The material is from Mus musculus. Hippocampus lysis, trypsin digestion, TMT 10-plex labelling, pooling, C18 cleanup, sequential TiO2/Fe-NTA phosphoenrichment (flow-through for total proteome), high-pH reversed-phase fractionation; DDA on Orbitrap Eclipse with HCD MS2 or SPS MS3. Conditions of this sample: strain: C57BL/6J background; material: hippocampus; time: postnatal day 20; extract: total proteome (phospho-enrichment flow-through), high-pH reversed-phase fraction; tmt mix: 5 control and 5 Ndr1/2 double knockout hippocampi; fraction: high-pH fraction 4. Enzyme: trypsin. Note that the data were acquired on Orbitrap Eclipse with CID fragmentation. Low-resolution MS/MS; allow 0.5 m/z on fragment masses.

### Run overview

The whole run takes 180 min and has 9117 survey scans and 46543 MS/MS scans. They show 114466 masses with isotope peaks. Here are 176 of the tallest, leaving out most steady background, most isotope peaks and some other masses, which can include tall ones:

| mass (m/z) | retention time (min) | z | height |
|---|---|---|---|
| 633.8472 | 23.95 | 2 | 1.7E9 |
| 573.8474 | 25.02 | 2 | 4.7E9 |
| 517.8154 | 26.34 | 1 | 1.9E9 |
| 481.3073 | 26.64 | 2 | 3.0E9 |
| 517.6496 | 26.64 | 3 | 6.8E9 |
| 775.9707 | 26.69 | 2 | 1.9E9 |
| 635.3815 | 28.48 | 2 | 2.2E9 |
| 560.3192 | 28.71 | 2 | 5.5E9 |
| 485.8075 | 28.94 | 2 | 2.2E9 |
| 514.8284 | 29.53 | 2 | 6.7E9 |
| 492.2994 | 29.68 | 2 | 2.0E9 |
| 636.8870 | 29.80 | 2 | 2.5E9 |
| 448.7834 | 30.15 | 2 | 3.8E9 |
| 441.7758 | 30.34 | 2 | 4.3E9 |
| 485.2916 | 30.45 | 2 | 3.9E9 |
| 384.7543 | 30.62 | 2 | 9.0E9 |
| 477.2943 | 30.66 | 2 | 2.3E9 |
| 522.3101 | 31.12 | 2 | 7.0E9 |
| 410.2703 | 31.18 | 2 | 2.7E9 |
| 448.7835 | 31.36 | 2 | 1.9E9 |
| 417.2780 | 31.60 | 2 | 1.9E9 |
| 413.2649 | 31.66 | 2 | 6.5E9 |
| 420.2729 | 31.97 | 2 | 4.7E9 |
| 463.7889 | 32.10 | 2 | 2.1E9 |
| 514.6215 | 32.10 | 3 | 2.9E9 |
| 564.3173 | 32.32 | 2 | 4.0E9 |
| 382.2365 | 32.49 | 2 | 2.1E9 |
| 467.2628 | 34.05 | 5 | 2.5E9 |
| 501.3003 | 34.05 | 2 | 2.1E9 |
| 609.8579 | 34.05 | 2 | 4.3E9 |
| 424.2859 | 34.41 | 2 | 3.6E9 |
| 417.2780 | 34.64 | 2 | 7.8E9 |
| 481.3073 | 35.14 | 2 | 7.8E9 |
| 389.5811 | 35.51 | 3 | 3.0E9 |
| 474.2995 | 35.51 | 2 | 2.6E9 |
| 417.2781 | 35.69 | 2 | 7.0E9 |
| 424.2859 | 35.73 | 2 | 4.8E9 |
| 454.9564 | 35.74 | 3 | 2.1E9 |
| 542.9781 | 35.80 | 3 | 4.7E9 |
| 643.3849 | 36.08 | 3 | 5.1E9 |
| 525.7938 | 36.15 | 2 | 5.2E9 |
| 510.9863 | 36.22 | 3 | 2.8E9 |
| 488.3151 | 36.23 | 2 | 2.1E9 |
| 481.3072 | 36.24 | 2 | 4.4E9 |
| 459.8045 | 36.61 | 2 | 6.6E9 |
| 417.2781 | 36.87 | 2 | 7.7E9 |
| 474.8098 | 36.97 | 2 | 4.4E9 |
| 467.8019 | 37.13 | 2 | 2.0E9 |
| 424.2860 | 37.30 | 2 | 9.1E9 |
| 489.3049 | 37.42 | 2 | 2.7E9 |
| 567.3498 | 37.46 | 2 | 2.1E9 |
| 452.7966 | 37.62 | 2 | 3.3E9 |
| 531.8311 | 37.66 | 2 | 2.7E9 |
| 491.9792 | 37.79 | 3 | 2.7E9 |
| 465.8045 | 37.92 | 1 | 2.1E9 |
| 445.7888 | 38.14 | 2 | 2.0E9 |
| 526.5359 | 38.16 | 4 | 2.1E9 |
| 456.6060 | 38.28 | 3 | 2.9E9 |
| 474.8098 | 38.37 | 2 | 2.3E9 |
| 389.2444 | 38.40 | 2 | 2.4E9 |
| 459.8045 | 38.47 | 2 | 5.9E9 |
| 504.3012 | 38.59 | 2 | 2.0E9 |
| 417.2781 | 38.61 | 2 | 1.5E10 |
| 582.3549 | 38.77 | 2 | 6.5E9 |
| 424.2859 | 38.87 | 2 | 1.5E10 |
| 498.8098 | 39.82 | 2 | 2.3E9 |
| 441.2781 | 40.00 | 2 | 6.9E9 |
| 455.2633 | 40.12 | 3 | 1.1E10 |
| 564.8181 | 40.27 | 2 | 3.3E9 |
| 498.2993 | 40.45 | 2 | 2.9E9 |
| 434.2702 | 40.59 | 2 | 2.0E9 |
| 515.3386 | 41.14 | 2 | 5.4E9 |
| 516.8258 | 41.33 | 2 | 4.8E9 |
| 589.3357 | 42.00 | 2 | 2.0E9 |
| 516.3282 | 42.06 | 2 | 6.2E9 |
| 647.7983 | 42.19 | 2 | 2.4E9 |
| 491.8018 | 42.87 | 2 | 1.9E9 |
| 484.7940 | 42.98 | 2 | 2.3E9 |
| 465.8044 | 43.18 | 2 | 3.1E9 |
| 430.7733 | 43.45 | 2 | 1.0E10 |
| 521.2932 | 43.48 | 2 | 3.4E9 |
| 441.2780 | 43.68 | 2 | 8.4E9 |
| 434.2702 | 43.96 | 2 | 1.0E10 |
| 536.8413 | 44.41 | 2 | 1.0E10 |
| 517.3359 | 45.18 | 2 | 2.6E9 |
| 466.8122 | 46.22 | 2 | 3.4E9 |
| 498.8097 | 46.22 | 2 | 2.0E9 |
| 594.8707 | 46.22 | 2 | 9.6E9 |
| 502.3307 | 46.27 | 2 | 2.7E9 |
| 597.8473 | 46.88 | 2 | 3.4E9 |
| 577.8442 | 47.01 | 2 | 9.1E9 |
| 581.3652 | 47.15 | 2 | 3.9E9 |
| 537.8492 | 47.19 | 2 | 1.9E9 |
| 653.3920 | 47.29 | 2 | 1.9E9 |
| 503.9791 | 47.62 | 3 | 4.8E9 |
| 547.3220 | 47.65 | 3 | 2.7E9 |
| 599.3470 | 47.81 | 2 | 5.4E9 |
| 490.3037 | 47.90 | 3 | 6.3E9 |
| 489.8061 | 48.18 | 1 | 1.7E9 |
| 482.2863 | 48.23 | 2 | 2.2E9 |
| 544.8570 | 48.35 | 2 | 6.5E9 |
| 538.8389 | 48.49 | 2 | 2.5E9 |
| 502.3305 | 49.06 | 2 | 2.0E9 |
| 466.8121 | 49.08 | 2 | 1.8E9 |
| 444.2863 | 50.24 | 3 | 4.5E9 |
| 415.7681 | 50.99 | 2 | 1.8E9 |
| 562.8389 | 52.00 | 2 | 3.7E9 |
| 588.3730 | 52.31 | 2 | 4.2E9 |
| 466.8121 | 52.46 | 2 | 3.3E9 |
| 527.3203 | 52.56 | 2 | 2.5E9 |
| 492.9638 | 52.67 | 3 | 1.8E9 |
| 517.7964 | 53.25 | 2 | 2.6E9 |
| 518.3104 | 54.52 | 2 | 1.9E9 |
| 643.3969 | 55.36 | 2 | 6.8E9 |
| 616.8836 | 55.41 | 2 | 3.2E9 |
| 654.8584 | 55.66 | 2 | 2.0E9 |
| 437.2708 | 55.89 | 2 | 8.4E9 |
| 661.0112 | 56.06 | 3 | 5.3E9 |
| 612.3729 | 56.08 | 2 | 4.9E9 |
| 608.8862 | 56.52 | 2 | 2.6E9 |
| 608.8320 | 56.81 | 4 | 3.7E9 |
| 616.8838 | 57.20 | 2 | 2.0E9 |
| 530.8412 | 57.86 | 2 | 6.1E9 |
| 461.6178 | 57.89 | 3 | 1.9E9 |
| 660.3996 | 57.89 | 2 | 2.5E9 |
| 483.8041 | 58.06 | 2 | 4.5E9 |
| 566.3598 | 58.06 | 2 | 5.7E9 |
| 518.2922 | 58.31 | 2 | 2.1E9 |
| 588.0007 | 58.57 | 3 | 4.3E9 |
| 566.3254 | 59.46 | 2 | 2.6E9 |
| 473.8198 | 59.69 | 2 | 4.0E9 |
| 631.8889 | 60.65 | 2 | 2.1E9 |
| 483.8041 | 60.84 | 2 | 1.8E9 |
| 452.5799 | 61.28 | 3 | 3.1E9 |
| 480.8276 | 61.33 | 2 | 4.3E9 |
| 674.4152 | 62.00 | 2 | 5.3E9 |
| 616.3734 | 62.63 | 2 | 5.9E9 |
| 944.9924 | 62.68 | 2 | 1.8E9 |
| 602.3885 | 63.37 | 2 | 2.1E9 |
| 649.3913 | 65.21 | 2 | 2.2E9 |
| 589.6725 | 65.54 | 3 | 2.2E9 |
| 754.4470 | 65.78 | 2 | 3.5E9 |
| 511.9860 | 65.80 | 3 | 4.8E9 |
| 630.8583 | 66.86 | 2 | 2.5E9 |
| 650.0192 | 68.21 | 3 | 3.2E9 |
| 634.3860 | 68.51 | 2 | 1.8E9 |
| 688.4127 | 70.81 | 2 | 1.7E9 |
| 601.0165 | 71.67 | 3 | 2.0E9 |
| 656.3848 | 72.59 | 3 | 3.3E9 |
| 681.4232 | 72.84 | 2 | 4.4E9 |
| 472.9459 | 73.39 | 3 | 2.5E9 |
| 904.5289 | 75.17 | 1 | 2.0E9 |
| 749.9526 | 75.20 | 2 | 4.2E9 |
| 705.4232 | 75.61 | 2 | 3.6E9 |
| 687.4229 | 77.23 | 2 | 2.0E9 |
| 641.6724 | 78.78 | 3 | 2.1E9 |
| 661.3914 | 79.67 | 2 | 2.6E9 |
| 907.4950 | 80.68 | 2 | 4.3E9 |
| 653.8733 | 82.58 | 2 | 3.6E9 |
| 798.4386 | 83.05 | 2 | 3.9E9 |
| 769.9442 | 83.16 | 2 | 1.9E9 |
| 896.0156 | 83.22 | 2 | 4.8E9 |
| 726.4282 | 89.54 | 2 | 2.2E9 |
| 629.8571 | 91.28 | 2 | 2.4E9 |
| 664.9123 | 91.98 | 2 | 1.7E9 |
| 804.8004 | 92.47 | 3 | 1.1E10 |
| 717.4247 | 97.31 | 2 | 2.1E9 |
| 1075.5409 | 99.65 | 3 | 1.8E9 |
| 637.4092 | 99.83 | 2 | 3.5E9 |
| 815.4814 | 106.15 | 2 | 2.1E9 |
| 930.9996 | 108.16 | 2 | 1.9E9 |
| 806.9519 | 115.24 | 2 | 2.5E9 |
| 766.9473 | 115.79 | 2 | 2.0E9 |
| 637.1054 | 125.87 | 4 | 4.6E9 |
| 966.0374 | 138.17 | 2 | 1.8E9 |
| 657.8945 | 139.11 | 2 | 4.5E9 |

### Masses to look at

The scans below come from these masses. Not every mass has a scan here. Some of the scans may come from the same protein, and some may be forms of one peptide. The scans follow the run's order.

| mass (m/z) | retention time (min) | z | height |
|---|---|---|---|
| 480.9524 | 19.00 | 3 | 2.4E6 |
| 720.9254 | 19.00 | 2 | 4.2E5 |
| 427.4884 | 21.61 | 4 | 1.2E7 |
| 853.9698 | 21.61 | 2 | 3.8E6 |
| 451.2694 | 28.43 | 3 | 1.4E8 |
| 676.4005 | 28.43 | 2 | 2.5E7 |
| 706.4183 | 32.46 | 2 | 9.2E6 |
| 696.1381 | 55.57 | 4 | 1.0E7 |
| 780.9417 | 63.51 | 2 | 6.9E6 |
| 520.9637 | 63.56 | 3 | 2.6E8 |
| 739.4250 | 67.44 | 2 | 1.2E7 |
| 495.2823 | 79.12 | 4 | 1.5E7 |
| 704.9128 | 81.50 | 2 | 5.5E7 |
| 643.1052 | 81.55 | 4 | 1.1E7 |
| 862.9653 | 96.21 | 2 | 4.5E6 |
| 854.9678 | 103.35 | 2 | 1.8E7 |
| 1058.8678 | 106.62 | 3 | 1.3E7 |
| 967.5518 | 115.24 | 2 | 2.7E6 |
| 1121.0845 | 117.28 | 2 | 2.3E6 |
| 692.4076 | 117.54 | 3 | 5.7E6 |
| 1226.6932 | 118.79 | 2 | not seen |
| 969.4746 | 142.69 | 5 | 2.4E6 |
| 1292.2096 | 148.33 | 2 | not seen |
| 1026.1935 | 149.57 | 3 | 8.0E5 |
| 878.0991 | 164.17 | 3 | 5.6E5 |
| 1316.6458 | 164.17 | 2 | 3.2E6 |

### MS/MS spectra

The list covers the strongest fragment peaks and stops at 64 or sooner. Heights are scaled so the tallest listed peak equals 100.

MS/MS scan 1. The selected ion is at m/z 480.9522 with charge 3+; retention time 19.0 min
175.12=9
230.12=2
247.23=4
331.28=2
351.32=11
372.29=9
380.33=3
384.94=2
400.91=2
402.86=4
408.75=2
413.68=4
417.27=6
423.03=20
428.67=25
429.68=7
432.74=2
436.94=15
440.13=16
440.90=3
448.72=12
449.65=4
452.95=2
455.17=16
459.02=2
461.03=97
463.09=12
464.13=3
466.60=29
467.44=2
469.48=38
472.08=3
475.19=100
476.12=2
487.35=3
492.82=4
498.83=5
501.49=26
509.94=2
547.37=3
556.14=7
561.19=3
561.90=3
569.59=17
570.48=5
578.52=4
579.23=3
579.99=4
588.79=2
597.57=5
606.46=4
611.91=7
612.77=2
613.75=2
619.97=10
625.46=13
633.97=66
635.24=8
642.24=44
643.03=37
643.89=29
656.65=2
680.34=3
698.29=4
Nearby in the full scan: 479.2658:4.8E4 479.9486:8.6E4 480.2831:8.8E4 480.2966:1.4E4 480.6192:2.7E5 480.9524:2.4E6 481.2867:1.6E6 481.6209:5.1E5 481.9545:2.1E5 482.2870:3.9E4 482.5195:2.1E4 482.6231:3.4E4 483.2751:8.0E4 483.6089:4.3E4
Suggested sequence: (+229.16)-K(+229.16)REEHQR [0.95]
Annotated peaks:
- 175.12: y1
- 372.29: b2 2+
- 423.03: b6 3+ or y3-NH3
- 436.94: b3 2+
- 440.13: y3
- 475.19: parent-H2O 3+
- 501.49: b4 2+
- 633.97: b6 2+
- 698.29: y5

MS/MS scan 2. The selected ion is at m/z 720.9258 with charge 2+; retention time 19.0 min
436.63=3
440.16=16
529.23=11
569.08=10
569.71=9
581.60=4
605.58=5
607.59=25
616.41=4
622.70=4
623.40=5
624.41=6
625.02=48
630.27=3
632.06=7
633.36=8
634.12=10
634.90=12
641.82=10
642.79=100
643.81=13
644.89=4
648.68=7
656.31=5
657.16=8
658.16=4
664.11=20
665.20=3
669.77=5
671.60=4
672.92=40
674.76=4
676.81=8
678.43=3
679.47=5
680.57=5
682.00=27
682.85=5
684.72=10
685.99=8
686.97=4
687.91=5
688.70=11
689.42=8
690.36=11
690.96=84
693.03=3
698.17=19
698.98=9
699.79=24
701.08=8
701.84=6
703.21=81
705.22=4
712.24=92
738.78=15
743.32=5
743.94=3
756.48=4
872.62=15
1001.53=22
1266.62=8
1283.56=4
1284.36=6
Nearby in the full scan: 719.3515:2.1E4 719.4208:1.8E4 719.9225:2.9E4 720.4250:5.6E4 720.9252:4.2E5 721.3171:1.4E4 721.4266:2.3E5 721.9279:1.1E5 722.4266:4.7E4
Suggested sequence: (+229.16)-K(+229.16)REEHQR [0.95]
Annotated peaks:
- 440.16: y3
- 569.08: y4
- 698.17: y5
- 698.98: y5 M+1
- 712.24: parent-H2O 2+
- 743.32: b2
- 872.62: b3
- 1001.53: b4
- 1266.62: b6

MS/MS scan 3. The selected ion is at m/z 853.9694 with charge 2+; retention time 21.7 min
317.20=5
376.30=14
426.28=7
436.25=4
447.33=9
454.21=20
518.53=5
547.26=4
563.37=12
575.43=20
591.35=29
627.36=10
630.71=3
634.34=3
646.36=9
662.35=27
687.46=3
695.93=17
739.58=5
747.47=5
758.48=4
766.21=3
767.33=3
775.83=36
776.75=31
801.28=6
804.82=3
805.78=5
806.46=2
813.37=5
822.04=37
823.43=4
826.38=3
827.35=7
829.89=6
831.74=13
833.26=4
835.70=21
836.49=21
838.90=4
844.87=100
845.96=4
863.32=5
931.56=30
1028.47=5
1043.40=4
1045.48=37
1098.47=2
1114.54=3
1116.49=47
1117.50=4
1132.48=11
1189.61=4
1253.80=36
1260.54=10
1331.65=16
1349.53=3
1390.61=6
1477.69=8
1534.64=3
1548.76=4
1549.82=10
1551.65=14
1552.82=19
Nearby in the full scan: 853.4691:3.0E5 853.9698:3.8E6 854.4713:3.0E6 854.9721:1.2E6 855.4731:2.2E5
Suggested sequence: (+229.16)-SHHANSPTAGAAK(+229.16) [0.99]
Annotated peaks:
- 317.20: b1
- 376.30: y1
- 426.28: a2
- 436.25: b2-H2O
- 447.33: y2
- 454.21: b2
- 518.53: y3
- 563.37: a3
- 575.43: y4
- 591.35: b3
- 627.36: y11 2+
- 634.34: a4
- 646.36: y5
- 662.35: b4
- 695.93: y12 2+
- 747.47: y6
- 758.48: b5-H2O
- 826.38: y7-H2O
- 827.35: y7-NH3
- 844.87: parent-H2O 2+
- 863.32: b6
- 931.56: y8
- 1028.47: y9-NH3
- 1043.40: b8-H2O
- 1045.48: y9
- 1098.47: y10-H2O
- 1114.54: b9-H2O
- 1116.49: y10
- 1117.50: y10 M+1
- 1132.48: b9
- 1189.61: b10
- 1253.80: y11
- 1260.54: b11
- 1331.65: b12
- 1390.61: y12

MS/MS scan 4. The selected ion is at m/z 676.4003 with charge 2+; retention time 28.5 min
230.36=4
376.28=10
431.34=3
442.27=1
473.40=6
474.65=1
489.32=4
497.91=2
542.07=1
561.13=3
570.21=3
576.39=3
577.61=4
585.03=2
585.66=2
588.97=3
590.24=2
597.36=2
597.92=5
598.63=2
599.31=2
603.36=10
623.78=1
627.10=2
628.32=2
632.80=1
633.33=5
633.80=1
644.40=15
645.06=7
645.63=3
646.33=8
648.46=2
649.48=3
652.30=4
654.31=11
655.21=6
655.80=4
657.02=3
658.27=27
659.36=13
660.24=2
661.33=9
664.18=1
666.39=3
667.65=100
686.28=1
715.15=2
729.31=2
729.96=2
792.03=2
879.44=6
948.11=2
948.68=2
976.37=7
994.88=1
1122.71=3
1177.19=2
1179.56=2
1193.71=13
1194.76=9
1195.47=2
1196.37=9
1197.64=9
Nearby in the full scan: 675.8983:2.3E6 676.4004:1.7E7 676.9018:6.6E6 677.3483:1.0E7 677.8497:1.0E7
Suggested sequence: (+229.16)-SRSDTSLK(+229.16) [0.95]
Annotated peaks:
- 376.28: y1
- 473.40: b2
- 489.32: y2
- 576.39: y3
- 658.27: b4-NH3
- 667.65: parent-H2O 2+
- 879.44: y6
- 976.37: b7

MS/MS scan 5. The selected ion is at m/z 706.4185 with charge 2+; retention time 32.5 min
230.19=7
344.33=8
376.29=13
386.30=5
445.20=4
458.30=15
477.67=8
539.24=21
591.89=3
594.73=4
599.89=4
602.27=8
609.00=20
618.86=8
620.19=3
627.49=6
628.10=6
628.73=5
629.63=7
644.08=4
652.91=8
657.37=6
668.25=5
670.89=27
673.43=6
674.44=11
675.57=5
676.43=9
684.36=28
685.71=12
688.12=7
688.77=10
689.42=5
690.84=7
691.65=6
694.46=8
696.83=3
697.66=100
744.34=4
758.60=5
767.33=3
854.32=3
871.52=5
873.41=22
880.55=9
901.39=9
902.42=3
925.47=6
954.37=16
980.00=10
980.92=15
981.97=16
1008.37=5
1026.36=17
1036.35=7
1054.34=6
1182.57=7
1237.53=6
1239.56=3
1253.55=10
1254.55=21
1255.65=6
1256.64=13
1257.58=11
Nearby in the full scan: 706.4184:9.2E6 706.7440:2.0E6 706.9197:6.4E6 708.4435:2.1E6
Suggested sequence: (+229.16)-RTASVEYK(+229.16) [0.99]
Annotated peaks:
- 376.29: y1
- 386.30: b1
- 539.24: y2
- 668.25: y3
- 697.66: parent-H2O 2+
- 744.34: b5
- 767.33: y4
- 854.32: y5
- 873.41: b6
- 925.47: y6
- 1026.36: y7
- 1036.35: b7

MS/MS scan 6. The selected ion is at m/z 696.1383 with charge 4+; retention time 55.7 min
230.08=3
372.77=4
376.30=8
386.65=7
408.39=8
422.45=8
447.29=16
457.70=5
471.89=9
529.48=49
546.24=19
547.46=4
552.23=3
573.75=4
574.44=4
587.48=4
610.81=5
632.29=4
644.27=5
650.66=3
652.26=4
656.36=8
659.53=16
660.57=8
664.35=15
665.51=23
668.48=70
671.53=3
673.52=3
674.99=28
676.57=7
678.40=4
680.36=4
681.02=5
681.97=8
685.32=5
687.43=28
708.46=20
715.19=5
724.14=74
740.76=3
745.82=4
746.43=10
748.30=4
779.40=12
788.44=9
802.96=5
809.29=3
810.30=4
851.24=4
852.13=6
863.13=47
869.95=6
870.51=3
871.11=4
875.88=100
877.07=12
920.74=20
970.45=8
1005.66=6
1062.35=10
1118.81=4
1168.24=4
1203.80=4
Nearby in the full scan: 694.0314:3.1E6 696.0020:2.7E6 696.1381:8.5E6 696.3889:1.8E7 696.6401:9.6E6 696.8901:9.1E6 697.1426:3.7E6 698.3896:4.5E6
Suggested sequence: (+229.16)-K(+229.16)GQAVDYDGSRTQEEIVAK(+229.16) [0.99]
Annotated peaks:
- 376.30: y1
- 422.45: b4 2+
- 447.29: y2
- 471.89: b5 2+
- 529.48: b6 2+
- 546.24: y3 or b11 3+
- 587.48: b1
- 610.81: b7 2+
- 659.53: y4
- 660.57: y4 M+1
- 665.51: b14 3+
- 668.48: b8 2+
- 708.46: b15 3+
- 724.14: y11 2+
- 746.43: b16 3+
- 779.40: b17 3+
- 788.44: y5
- 863.13: y13 2+
- 920.74: y14 2+
- 1005.66: y16 2+
- 1062.35: b15 2+
- 1118.81: b16 2+
- 1168.24: b17 2+

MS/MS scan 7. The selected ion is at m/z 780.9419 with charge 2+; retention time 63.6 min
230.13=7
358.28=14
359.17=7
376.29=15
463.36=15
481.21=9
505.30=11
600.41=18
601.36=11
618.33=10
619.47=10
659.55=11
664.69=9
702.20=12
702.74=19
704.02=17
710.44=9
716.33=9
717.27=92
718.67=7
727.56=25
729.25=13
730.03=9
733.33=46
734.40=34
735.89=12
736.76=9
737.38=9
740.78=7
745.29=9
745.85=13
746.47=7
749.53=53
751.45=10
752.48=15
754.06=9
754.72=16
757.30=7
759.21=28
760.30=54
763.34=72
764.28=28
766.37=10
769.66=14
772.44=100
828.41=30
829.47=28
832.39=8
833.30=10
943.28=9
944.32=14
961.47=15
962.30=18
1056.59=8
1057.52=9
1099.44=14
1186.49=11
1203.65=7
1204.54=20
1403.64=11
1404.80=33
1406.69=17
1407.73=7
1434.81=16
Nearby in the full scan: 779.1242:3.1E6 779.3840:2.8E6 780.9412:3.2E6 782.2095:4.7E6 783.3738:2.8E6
Suggested sequence: (+229.16)-QFLDVEHSK(+229.16) [0.99]
Annotated peaks:
- 358.28: b1 or y1-H2O
- 376.29: y1
- 463.36: y2
- 505.30: b2
- 600.41: y3 or b3-H2O
- 618.33: b3
- 716.33: b4-NH3
- 729.25: y4
- 733.33: b4
- 828.41: y5
- 832.39: b5
- 943.28: y6 or b6-H2O
- 961.47: b6
- 1056.59: y7
- 1203.65: y8

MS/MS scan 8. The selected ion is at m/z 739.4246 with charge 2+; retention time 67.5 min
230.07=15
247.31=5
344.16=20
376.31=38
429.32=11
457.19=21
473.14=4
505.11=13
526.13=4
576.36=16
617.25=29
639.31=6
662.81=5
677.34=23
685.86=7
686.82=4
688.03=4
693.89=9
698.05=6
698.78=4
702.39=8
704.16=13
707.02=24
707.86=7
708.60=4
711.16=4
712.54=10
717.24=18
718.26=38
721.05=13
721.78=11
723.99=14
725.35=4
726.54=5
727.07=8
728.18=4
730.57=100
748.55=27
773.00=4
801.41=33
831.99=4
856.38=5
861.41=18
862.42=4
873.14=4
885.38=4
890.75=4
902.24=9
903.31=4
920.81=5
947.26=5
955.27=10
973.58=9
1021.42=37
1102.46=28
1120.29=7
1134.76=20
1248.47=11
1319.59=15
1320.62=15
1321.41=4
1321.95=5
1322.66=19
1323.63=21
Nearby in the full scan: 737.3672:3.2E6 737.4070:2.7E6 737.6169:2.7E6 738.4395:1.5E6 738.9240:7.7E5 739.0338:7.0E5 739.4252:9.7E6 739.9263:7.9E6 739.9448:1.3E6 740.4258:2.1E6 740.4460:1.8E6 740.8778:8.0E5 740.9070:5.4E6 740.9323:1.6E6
Suggested sequence: (+229.16)-NIC(+57.02)IATAEK(+229.16) [0.99]
Annotated peaks:
- 344.16: b1
- 376.31: y1
- 429.32: a2
- 457.19: b2
- 505.11: y2
- 576.36: y3
- 617.25: b3
- 677.34: y4
- 702.39: a4
- 730.57: parent-H2O 2+
- 748.55: y5
- 801.41: b5
- 861.41: y6
- 862.42: y6 M+1
- 885.38: b6-NH3
- 902.24: b6
- 903.31: b6 M+1
- 973.58: b7
- 1021.42: y7
- 1102.46: b8
- 1134.76: y8

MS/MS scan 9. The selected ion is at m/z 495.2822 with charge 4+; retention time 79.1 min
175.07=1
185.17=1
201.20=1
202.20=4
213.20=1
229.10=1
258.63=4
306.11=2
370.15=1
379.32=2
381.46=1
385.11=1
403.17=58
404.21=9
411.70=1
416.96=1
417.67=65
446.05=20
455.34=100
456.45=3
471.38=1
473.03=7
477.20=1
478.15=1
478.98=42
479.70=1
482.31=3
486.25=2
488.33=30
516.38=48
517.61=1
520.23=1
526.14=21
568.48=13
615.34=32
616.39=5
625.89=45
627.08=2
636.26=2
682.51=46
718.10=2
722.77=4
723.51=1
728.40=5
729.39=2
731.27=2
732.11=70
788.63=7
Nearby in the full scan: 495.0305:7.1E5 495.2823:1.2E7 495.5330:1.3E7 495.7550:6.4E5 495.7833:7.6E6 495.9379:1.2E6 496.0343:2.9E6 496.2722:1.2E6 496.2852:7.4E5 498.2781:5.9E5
Suggested sequence: (+229.16)-QILEREHDLVLPMR [0.99]
Annotated peaks:
- 202.20: y3 2+
- 258.63: y4 2+
- 379.32: b7 3+
- 403.17: y3
- 404.21: y3 M+1
- 417.67: b8 3+
- 455.34: b9 3+
- 488.33: b10 3+
- 516.38: y4
- 526.14: b11 3+
- 568.48: b7 2+
- 615.34: y5
- 616.39: y5 M+1
- 625.89: b8 2+
- 682.51: b9 2+
- 728.40: y6
- 729.39: y6 M+1
- 732.11: b10 2+
- 788.63: b11 2+

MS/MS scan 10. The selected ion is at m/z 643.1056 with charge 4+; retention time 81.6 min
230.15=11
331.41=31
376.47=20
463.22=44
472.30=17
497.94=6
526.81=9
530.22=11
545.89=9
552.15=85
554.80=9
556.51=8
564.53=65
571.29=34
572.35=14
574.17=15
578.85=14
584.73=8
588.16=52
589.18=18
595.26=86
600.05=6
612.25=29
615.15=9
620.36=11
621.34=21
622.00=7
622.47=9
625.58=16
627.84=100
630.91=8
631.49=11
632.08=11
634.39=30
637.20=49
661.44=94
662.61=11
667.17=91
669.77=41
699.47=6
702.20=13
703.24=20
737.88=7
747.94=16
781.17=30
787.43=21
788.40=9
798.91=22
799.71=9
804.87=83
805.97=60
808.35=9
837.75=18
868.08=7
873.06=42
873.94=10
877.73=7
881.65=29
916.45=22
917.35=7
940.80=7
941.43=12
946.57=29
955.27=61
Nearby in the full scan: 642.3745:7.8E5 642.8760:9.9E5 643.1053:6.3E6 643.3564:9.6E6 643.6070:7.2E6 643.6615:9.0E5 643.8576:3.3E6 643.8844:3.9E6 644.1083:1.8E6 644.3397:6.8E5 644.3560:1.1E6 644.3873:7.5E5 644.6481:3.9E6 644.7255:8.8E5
Suggested sequence: (+229.16)-VLESEEGRREYLAFPTSK(+229.16) [0.99]
Annotated peaks:
- 331.41: y4 2+
- 463.22: y2
- 552.15: y12 3+
- 564.53: y3 or b12 3+
- 571.29: b3
- 572.35: b3 M+1
- 588.16: b13 3+
- 595.26: y13 3+
- 637.20: b14 3+
- 661.44: y4
- 662.61: y4 M+1
- 667.17: y15 3+
- 703.24: b16 3+
- 747.94: y17 3+
- 787.43: b5
- 788.40: b5 M+1
- 798.91: y11 2+
- 808.35: y5
- 881.65: b13 2+
- 916.45: b6
- 917.35: b6 M+1
- 955.27: b14 2+

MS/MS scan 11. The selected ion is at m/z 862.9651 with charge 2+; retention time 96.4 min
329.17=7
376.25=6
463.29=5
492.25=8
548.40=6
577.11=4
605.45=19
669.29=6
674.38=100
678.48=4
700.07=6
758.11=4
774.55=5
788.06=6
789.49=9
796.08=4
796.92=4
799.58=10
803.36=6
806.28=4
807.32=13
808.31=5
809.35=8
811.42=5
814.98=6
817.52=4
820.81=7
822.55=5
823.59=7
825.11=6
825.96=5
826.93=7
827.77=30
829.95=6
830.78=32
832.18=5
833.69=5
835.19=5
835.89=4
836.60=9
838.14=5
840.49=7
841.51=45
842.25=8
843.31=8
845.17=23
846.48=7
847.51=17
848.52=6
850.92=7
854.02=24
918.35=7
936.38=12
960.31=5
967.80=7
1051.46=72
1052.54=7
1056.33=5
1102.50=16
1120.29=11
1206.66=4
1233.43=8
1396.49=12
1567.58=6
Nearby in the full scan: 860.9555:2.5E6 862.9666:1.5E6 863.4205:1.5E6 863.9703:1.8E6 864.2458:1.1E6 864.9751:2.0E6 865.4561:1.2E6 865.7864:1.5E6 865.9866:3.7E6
Suggested sequence: (+229.16)-VYLW(+15.99)EDPNSK(+229.16) [0.90]
Annotated peaks:
- 329.17: b1
- 376.25: y1
- 463.29: y2
- 492.25: b2
- 605.45: b3
- 674.38: y4
- 789.49: y5 or b4-H2O
- 807.32: b4
- 808.31: b4 M+1
- 854.02: parent-H2O 2+
- 936.38: b5
- 1051.46: b6
- 1052.54: b6 M+1
- 1102.50: y7-H2O
- 1120.29: y7
- 1233.43: y8
- 1396.49: y9

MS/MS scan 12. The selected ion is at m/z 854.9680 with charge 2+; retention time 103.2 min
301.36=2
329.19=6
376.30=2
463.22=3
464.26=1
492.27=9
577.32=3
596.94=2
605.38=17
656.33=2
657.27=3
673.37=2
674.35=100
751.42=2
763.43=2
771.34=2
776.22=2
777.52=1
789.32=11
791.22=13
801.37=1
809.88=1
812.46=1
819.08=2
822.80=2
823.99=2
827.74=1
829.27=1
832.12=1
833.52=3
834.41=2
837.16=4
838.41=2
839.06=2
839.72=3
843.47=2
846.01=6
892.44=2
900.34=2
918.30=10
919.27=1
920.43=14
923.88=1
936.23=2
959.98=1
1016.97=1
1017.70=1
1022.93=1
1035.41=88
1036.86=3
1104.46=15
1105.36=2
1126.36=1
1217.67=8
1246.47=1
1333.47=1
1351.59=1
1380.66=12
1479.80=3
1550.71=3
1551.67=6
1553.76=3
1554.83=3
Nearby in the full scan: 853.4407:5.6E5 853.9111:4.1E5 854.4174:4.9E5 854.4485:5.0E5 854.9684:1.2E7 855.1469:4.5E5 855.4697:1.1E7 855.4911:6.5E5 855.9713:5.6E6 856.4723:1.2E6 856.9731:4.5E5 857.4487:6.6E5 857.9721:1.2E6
Compared with scan 11, the neutral mass is about 15.99 Da lighter. Shared peaks include scan 11's b1, b2, b3, y1, y2 and y4. Shifted by that mass: that scan's b4 to 791.22, b5 to 920.43, b6 to 1035.41, y7 to 1104.46, y8 to 1217.67.
Suggested sequence: (+229.16)-VYLWEDPNSK(+229.16) [0.99]
Annotated peaks:
- 329.19: b1
- 376.30: y1
- 463.22: y2
- 492.27: b2
- 605.38: b3
- 657.27: y4-NH3
- 674.35: y4
- 763.43: a4
- 789.32: y5
- 791.22: b4
- 846.01: parent-H2O 2+
- 892.44: a5
- 918.30: y6
- 919.27: y6 M+1
- 920.43: b5
- 1035.41: b6
- 1104.46: y7
- 1105.36: y7 M+1
- 1217.67: y8
- 1380.66: y9

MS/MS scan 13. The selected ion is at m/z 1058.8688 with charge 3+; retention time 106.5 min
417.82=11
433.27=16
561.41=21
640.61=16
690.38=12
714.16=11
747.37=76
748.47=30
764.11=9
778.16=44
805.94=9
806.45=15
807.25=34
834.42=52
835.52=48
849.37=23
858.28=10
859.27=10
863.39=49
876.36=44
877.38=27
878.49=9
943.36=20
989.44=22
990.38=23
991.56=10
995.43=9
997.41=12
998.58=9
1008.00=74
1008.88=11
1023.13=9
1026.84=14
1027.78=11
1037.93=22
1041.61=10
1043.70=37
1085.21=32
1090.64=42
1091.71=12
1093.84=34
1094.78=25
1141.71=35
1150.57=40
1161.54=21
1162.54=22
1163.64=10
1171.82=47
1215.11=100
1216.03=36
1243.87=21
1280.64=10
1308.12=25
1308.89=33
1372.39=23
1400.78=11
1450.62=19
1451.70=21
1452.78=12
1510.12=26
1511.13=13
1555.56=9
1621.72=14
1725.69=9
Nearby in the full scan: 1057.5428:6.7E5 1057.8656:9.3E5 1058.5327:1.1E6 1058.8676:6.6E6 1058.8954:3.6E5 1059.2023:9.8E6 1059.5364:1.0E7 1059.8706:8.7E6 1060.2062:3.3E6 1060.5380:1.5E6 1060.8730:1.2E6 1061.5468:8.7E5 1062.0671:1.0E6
Suggested sequence: (+229.16)-LRGYDYGPQFQGIC(+57.02)EATLEGEQGK(+229.16) [0.99]
Annotated peaks:
- 417.82: b5 2+
- 433.27: y2
- 561.41: y3
- 640.61: b9 2+
- 690.38: y4
- 714.16: b10 2+
- 747.37: y5
- 748.47: y5 M+1
- 778.16: b11 2+
- 806.45: b12 2+ or a5
- 834.42: b5
- 863.39: b13 2+
- 876.36: y6
- 877.38: y6 M+1
- 943.36: b14 2+
- 989.44: y7
- 997.41: b6
- 998.58: b6 M+1
- 1090.64: y8
- 1091.71: y8 M+1
- 1093.84: b17 2+
- 1150.57: b18 2+
- 1161.54: y9
- 1308.12: b21 2+
- 1450.62: y11
- 1451.70: y11 M+1

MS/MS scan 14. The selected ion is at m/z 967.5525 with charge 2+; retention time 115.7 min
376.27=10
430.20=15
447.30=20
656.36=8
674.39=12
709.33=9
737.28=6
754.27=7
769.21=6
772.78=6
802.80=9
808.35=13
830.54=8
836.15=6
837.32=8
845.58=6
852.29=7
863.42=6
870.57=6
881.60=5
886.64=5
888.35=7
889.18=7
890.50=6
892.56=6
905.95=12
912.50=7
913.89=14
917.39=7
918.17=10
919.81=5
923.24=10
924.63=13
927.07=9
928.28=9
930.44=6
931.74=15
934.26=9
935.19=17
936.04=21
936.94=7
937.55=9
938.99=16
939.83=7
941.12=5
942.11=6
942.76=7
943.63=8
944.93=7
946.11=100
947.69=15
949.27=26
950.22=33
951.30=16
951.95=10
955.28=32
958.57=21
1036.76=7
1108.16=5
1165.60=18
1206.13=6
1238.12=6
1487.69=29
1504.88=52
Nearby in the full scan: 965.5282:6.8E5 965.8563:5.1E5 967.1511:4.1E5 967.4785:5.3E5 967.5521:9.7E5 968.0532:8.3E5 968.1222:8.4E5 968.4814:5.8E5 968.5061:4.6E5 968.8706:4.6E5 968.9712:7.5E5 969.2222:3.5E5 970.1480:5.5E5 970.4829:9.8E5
Suggested sequence: (+229.16)-TVPELTQQVFDAK(+229.16) [0.99]
Annotated peaks:
- 376.27: y1
- 430.20: b2
- 447.30: y2
- 656.36: b4
- 709.33: y4
- 802.80: y12 2+
- 808.35: y5
- 870.57: b6
- 958.57: parent-H2O 2+
- 1165.60: y8
- 1487.69: b11
- 1504.88: y11

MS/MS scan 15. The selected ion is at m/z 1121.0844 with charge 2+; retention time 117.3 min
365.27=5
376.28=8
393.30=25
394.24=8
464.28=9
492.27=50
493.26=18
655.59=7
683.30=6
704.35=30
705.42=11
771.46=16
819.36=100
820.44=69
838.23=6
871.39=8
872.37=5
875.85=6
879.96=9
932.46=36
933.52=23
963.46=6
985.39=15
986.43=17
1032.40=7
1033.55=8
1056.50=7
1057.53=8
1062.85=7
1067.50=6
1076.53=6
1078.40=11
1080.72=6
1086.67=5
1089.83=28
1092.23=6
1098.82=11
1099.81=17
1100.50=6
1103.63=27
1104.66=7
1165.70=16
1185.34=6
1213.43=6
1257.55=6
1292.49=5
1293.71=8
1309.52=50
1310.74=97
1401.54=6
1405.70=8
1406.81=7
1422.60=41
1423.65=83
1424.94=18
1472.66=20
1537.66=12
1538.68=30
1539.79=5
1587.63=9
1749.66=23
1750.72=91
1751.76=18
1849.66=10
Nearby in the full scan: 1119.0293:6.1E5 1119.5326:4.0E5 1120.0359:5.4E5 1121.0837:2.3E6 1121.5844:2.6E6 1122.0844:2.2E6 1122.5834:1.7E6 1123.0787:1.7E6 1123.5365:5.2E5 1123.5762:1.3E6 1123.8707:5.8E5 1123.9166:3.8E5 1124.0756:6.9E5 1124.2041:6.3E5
Suggested sequence: (+229.16)-YVPDDIPNINSTC(+57.02)FK(+229.16) [0.99]
Annotated peaks:
- 365.27: a1
- 376.28: y1
- 393.30: b1
- 394.24: b1 M+1
- 464.28: a2
- 492.27: b2
- 493.26: b2 M+1
- 655.59: y9 2+
- 683.30: y3
- 704.35: b4
- 705.42: b4 M+1
- 819.36: b5
- 871.39: y5
- 872.37: y5 M+1
- 932.46: b6
- 933.52: b6 M+1
- 985.39: y6
- 1080.72: y7-H2O
- 1098.82: y7
- 1292.49: y9-NH3
- 1309.52: y9
- 1405.70: y10-NH3
- 1406.81: y10-NH3 M+1
- 1422.60: y10
- 1537.66: y11
- 1749.66: y13

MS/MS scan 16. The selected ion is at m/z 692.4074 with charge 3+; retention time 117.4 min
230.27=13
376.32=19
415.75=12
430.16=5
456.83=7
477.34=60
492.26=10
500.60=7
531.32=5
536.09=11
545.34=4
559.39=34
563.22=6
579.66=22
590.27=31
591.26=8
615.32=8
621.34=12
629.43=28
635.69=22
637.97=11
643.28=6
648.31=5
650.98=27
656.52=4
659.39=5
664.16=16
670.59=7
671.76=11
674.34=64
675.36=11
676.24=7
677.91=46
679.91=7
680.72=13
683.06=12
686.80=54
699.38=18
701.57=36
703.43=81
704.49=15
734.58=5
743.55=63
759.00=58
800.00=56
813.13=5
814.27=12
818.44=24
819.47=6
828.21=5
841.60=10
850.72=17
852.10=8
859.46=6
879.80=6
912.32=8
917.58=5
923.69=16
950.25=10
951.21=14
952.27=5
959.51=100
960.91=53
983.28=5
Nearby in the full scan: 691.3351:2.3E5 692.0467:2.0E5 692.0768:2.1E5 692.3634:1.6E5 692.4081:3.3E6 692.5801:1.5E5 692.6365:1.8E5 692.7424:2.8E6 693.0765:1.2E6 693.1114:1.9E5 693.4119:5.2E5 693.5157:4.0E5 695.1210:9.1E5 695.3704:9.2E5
Suggested sequence: (+229.16)-SLEDRVAASVDLITK(+229.16) [0.99]
Annotated peaks:
- 376.32: y1
- 415.75: b5 2+
- 430.16: b2
- 477.34: y2
- 531.32: a3
- 559.39: b3
- 579.66: b9 2+
- 590.27: y3
- 591.26: y3 M+1
- 629.43: b10 2+
- 674.34: b4
- 675.36: b4 M+1
- 677.91: b11-H2O 2+
- 701.57: y11 2+
- 703.43: y4
- 704.49: y4 M+1
- 743.55: b12 2+
- 759.00: y12 2+
- 800.00: b13 2+
- 818.44: y5
- 819.47: y5 M+1
- 841.60: b14-H2O 2+
- 850.72: b14 2+
- 917.58: y6

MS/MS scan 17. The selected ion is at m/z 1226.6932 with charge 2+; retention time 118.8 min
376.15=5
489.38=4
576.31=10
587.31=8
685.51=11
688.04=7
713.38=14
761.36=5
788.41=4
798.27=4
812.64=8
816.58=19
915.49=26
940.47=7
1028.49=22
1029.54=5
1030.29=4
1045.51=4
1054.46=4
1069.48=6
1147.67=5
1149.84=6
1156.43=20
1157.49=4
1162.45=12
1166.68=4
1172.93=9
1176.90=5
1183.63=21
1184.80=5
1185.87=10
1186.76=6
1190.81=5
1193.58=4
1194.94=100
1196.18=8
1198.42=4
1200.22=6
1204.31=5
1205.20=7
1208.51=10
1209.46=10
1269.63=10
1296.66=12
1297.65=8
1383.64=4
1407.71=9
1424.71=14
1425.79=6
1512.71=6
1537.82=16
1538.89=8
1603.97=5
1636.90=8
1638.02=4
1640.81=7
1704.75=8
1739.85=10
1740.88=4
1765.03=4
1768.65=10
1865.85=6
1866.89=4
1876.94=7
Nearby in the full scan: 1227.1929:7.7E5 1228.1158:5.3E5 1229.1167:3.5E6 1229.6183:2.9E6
Suggested sequence: (+229.16)-DLETQVIQLNEQVHSLK(+229.16) [0.99]
Annotated peaks:
- 376.15: y1
- 489.38: y2
- 576.31: y3
- 587.31: b3
- 713.38: y4
- 788.41: a5
- 798.27: b5-H2O
- 812.64: y5
- 915.49: b6
- 940.47: y6
- 1028.49: b7
- 1029.54: b7 M+1
- 1045.51: y16-H2O 2+
- 1054.46: y16 2+
- 1069.48: y7
- 1156.43: b8
- 1157.49: b8 M+1
- 1166.68: y8-NH3
- 1183.63: y8
- 1184.80: y8 M+1
- 1269.63: b9
- 1296.66: y9
- 1297.65: y9 M+1
- 1383.64: b10
- 1407.71: y10-NH3
- 1424.71: y10
- 1425.79: y10 M+1
- 1512.71: b11
- 1537.82: y11
- 1538.89: y11 M+1
- 1636.90: y12
- 1638.02: y12 M+1
- 1640.81: b12
- 1739.85: b13
- 1740.88: b13 M+1
- 1765.03: y13
- 1865.85: y14
- 1866.89: y14 M+1
- 1876.94: b14

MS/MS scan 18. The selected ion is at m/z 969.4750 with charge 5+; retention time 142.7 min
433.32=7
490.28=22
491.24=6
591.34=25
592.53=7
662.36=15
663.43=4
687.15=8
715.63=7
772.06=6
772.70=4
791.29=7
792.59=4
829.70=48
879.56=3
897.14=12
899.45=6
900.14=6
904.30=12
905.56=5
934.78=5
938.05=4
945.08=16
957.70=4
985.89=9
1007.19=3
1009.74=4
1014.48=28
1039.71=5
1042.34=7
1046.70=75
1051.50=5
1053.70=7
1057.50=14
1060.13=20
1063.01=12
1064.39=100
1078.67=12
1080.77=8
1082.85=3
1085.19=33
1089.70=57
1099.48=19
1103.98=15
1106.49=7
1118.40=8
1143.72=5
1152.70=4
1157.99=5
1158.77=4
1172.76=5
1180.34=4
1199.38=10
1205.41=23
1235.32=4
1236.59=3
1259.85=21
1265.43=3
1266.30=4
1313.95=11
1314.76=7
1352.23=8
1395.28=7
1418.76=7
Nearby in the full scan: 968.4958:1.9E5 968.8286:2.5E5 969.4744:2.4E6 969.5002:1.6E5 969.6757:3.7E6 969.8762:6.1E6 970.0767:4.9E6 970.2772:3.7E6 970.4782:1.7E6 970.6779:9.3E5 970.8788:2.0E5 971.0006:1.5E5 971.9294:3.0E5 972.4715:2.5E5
Suggested sequence: (+229.16)-FWEVISDEHGIDPTGTYHGDSDLQLDRISVYYNEATGGK(+229.16) [0.99]
Annotated peaks:
- 433.32: y2
- 490.28: y3
- 491.24: y3 M+1
- 591.34: y4
- 592.53: y4 M+1
- 662.36: y5
- 663.43: y5 M+1
- 829.70: b20 3+ or b12 2+
- 897.14: b22 3+
- 904.30: b5
- 905.56: y7
- 1051.50: y8-NH3
- 1063.01: y27 3+
- 1078.67: y17 2+ or a7
- 1106.49: b7
- 1313.95: b32 3+ or y34 3+

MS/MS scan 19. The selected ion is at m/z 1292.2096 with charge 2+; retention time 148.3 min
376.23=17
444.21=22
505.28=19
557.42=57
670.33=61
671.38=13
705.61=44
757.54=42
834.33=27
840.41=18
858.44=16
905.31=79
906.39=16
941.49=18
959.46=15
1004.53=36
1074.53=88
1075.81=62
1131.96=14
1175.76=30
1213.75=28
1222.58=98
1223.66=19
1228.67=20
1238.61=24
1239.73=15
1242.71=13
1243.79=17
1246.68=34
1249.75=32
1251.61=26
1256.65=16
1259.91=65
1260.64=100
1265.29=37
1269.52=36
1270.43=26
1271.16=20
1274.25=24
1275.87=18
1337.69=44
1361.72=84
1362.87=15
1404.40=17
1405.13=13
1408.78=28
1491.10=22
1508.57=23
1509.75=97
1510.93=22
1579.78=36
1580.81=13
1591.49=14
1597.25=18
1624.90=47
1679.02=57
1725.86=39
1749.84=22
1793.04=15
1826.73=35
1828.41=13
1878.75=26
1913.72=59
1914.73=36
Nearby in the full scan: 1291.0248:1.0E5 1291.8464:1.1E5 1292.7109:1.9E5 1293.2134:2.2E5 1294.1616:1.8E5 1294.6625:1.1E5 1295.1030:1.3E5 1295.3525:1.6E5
Suggested sequence: (+229.16)-TILLSTTDTADFAVAESLEK(+229.16) [0.99]
Annotated peaks:
- 376.23: y1
- 444.21: b2
- 505.28: y2
- 557.42: b3
- 670.33: b4
- 671.38: b4 M+1
- 705.61: y4
- 757.54: b5
- 834.33: y5
- 840.41: b6-H2O
- 858.44: b6
- 905.31: y6
- 906.39: y6 M+1
- 941.49: b7-H2O
- 959.46: b7
- 1004.53: y7
- 1074.53: b8
- 1075.81: y8
- 1175.76: b9
- 1222.58: y9
- 1223.66: y9 M+1
- 1228.67: b10-H2O
- 1246.68: b10
- 1337.69: y10
- 1361.72: b11
- 1362.87: b11 M+1
- 1408.78: y11
- 1508.57: b12
- 1509.75: y12
- 1510.93: y12 M+1
- 1579.78: b13
- 1580.81: b13 M+1
- 1624.90: y13
- 1679.02: b14
- 1725.86: y14
- 1749.84: b15
- 1826.73: y15
- 1878.75: b16
- 1913.72: y16
- 1914.73: y16 M+1

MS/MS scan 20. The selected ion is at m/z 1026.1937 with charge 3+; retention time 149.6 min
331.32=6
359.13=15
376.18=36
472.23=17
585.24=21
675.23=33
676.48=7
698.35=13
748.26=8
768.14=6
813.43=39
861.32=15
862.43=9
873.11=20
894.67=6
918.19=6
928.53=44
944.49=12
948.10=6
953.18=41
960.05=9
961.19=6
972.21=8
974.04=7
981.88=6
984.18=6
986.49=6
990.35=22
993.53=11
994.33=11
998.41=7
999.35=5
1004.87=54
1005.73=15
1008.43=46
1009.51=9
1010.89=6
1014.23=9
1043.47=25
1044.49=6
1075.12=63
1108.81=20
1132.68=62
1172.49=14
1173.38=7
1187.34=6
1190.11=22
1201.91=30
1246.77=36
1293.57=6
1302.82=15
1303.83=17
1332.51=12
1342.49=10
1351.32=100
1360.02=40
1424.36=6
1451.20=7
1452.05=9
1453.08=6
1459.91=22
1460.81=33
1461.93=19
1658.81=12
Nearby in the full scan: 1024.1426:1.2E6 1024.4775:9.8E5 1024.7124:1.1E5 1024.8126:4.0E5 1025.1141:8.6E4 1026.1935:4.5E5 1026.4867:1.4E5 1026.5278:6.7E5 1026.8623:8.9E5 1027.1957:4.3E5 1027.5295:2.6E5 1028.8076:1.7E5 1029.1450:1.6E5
Suggested sequence: (+229.16)-EIILDDDEC(+57.02)PLQIFREWPSDK(+229.16) [0.99]
Annotated peaks:
- 359.13: b1
- 376.18: y1
- 472.23: b2
- 585.24: b3
- 675.23: y4
- 698.35: b4
- 768.14: y10 2+
- 813.43: b5
- 861.32: y5
- 862.43: y5 M+1
- 873.11: y12 2+
- 928.53: b6
- 944.49: y13-NH3 2+ or y13-H2O 2+
- 953.18: y13 2+
- 990.35: y6
- 1008.43: y14-H2O 2+
- 1043.47: b7
- 1044.49: b7 M+1
- 1075.12: y15 2+
- 1108.81: b16 2+
- 1132.68: y16 2+
- 1172.49: b8
- 1173.38: b8 M+1
- 1190.11: y17 2+
- 1201.91: b17 2+
- 1246.77: y18 2+
- 1332.51: b9
- 1351.32: b20 2+
- 1360.02: y20 2+

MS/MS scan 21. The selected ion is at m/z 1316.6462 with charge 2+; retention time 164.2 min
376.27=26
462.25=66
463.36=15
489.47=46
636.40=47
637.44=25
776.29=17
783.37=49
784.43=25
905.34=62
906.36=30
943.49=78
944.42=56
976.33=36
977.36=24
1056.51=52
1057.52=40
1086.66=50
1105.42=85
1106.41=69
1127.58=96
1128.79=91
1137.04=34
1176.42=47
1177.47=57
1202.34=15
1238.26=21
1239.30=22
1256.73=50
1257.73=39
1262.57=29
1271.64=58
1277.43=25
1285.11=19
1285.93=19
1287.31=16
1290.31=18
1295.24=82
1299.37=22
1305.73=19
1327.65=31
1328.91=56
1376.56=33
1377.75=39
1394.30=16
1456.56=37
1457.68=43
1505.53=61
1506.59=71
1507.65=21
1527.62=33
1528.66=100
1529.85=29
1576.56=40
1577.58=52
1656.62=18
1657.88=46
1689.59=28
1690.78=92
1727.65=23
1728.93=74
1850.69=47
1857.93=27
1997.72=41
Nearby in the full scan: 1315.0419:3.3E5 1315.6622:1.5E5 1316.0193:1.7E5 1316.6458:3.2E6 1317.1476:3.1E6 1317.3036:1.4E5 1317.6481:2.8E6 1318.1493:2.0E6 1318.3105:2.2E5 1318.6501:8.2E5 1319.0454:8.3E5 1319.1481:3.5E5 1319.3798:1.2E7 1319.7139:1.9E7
Suggested sequence: (+229.16)-MTPGC(+57.02)EAEAEAEALC(+57.02)FFIK(+229.16) [0.99]
Annotated peaks:
- 376.27: y1
- 462.25: b2
- 463.36: b2 M+1
- 489.47: y2
- 636.40: y3
- 637.44: y3 M+1
- 776.29: b5
- 783.37: y4
- 784.43: y4 M+1
- 905.34: b6
- 906.36: b6 M+1
- 943.49: y5
- 944.42: y5 M+1
- 976.33: b7
- 977.36: b7 M+1
- 1056.51: y6
- 1057.52: y6 M+1
- 1105.42: b8
- 1106.41: b8 M+1
- 1127.58: y7
- 1137.04: y18 2+
- 1176.42: b9
- 1256.73: y8
- 1257.73: y8 M+1
- 1277.43: a10
- 1327.65: y9
- 1376.56: b11
- 1456.56: y10
- 1505.53: b12
- 1527.62: y11
- 1576.56: b13
- 1656.62: y12
- 1689.59: b14
- 1727.65: y13

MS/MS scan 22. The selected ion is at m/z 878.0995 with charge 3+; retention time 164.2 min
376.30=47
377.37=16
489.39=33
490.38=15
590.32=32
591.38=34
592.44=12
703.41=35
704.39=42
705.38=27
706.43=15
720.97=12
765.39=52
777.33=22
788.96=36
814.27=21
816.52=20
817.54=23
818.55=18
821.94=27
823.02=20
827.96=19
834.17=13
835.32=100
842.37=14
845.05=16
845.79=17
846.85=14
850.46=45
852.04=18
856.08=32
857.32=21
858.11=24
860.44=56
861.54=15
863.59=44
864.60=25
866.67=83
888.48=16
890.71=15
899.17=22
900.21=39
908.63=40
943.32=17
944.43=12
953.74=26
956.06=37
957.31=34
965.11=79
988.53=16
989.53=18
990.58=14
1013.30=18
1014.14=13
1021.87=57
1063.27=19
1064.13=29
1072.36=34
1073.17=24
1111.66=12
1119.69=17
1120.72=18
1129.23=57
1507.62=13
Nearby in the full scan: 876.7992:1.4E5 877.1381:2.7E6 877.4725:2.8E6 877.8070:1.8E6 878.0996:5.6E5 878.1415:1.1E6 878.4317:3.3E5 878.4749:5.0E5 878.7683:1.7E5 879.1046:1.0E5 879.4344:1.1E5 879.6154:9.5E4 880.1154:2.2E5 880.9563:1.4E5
The same neutral mass as scan 21, at another charge and at about the same time. Recurring here: that scan's y1, y2 and y5.
Suggested sequence: (+229.16)-MTPGC(+57.02)EAEAEAEALC(+57.02)FFIK(+229.16) [0.60]
Annotated peaks:
- 376.30: y1
- 377.37: y1 M+1
- 489.39: y2
- 765.39: y4-H2O
- 788.96: b13 2+
- 845.79: b14 2+
- 943.32: y5
- 944.43: y5 M+1
- 1072.36: b17 2+
- 1129.23: b18 2+

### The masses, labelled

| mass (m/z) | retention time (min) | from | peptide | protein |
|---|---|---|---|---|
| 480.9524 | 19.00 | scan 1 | (+229.16)-K(+229.16)REEHQR | Afdn |
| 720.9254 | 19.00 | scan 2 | (+229.16)-K(+229.16)REEHQR | Afdn |
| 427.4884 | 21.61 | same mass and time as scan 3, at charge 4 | (+229.16)-SHHANSPTAGAAK(+229.16) | Mapre2 |
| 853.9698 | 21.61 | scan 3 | (+229.16)-SHHANSPTAGAAK(+229.16) | Mapre2 |
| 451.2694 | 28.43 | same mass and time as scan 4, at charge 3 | (+229.16)-SRSDTSLK(+229.16) | Fasn |
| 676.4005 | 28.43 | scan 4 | (+229.16)-SRSDTSLK(+229.16) | Fasn |
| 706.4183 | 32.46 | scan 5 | (+229.16)-RTASVEYK(+229.16) | Smpd3 |
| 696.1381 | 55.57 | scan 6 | (+229.16)-K(+229.16)GQAVDYDGSRTQEEIVAK(+229.16) | Pdia4 |
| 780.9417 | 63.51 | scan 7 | (+229.16)-QFLDVEHSK(+229.16) | Fasn |
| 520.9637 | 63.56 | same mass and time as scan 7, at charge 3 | (+229.16)-QFLDVEHSK(+229.16) | Fasn |
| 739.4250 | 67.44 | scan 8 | (+229.16)-NIC(+57.02)IATAEK(+229.16) | Grm3 |
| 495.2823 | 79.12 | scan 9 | (+229.16)-QILEREHDLVLPMR | Fasn |
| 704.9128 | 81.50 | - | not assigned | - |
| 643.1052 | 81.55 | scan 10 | (+229.16)-VLESEEGRREYLAFPTSK(+229.16) | Smpd3 |
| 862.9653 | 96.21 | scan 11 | (+229.16)-VYLW(+15.99)EDPNSK(+229.16) | Fasn |
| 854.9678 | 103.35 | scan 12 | (+229.16)-VYLWEDPNSK(+229.16) | Fasn |
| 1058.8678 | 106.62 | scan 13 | (+229.16)-LRGYDYGPQFQGIC(+57.02)EATLEGEQGK(+229.16) | Fasn |
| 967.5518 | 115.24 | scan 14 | (+229.16)-TVPELTQQVFDAK(+229.16) | Tubb5 |
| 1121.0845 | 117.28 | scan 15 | (+229.16)-YVPDDIPNINSTC(+57.02)FK(+229.16) | Afdn |
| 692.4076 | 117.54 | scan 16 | (+229.16)-SLEDRVAASVDLITK(+229.16) | Fasn |
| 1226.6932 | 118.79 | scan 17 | (+229.16)-DLETQVIQLNEQVHSLK(+229.16) | Mapre2 |
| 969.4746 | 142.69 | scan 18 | (+229.16)-FWEVISDEHGIDPTGTYHGDSDLQLDRISVYYNEATGGK(+229.16) | Tubb5 |
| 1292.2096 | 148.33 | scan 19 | (+229.16)-TILLSTTDTADFAVAESLEK(+229.16) | Afdn |
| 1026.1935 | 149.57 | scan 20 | (+229.16)-EIILDDDEC(+57.02)PLQIFREWPSDK(+229.16) | Afdn |
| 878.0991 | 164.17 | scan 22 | (+229.16)-MTPGC(+57.02)EAEAEAEALC(+57.02)FFIK(+229.16) (uncertain) | Fasn, if the peptide is right |
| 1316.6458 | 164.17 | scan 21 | (+229.16)-MTPGC(+57.02)EAEAEAEALC(+57.02)FFIK(+229.16) | Fasn |

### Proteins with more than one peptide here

- Scans 1, 2, 15, 19 and 20: 4 peptides of Afadin (Afdn, Q9QZQ1). These scans cover residues 265-284, 316-336, 858-872 and 1410-1416 of its 1820 residues.
- Scans 3 and 17: 2 peptides of Microtubule-associated protein RP/EB family member 2 (Mapre2, Q8R001). These scans cover residues 194-206 and 238-254 of its 326 residues.
- Scans 4, 7, 9, 11, 12, 13, 16 and 21: 7 peptides of Fatty acid synthase (Fasn, P19096). These scans cover residues 958-967, 997-1020, 2158-2171, 2199-2206, 2348-2375 and 2385-2399 of its 2504 residues. Scan 22 may belong here too.
- Scans 5 and 10: 2 peptides of Sphingomyelin phosphodiesterase 3 (Smpd3, Q9JJY3). These scans cover residues 205-212 and 569-586 of its 655 residues.
- Scans 14 and 18: 2 peptides of Tubulin beta-5 chain (Tubb5, P99024). These scans cover residues 20-58 and 285-297 of its 444 residues.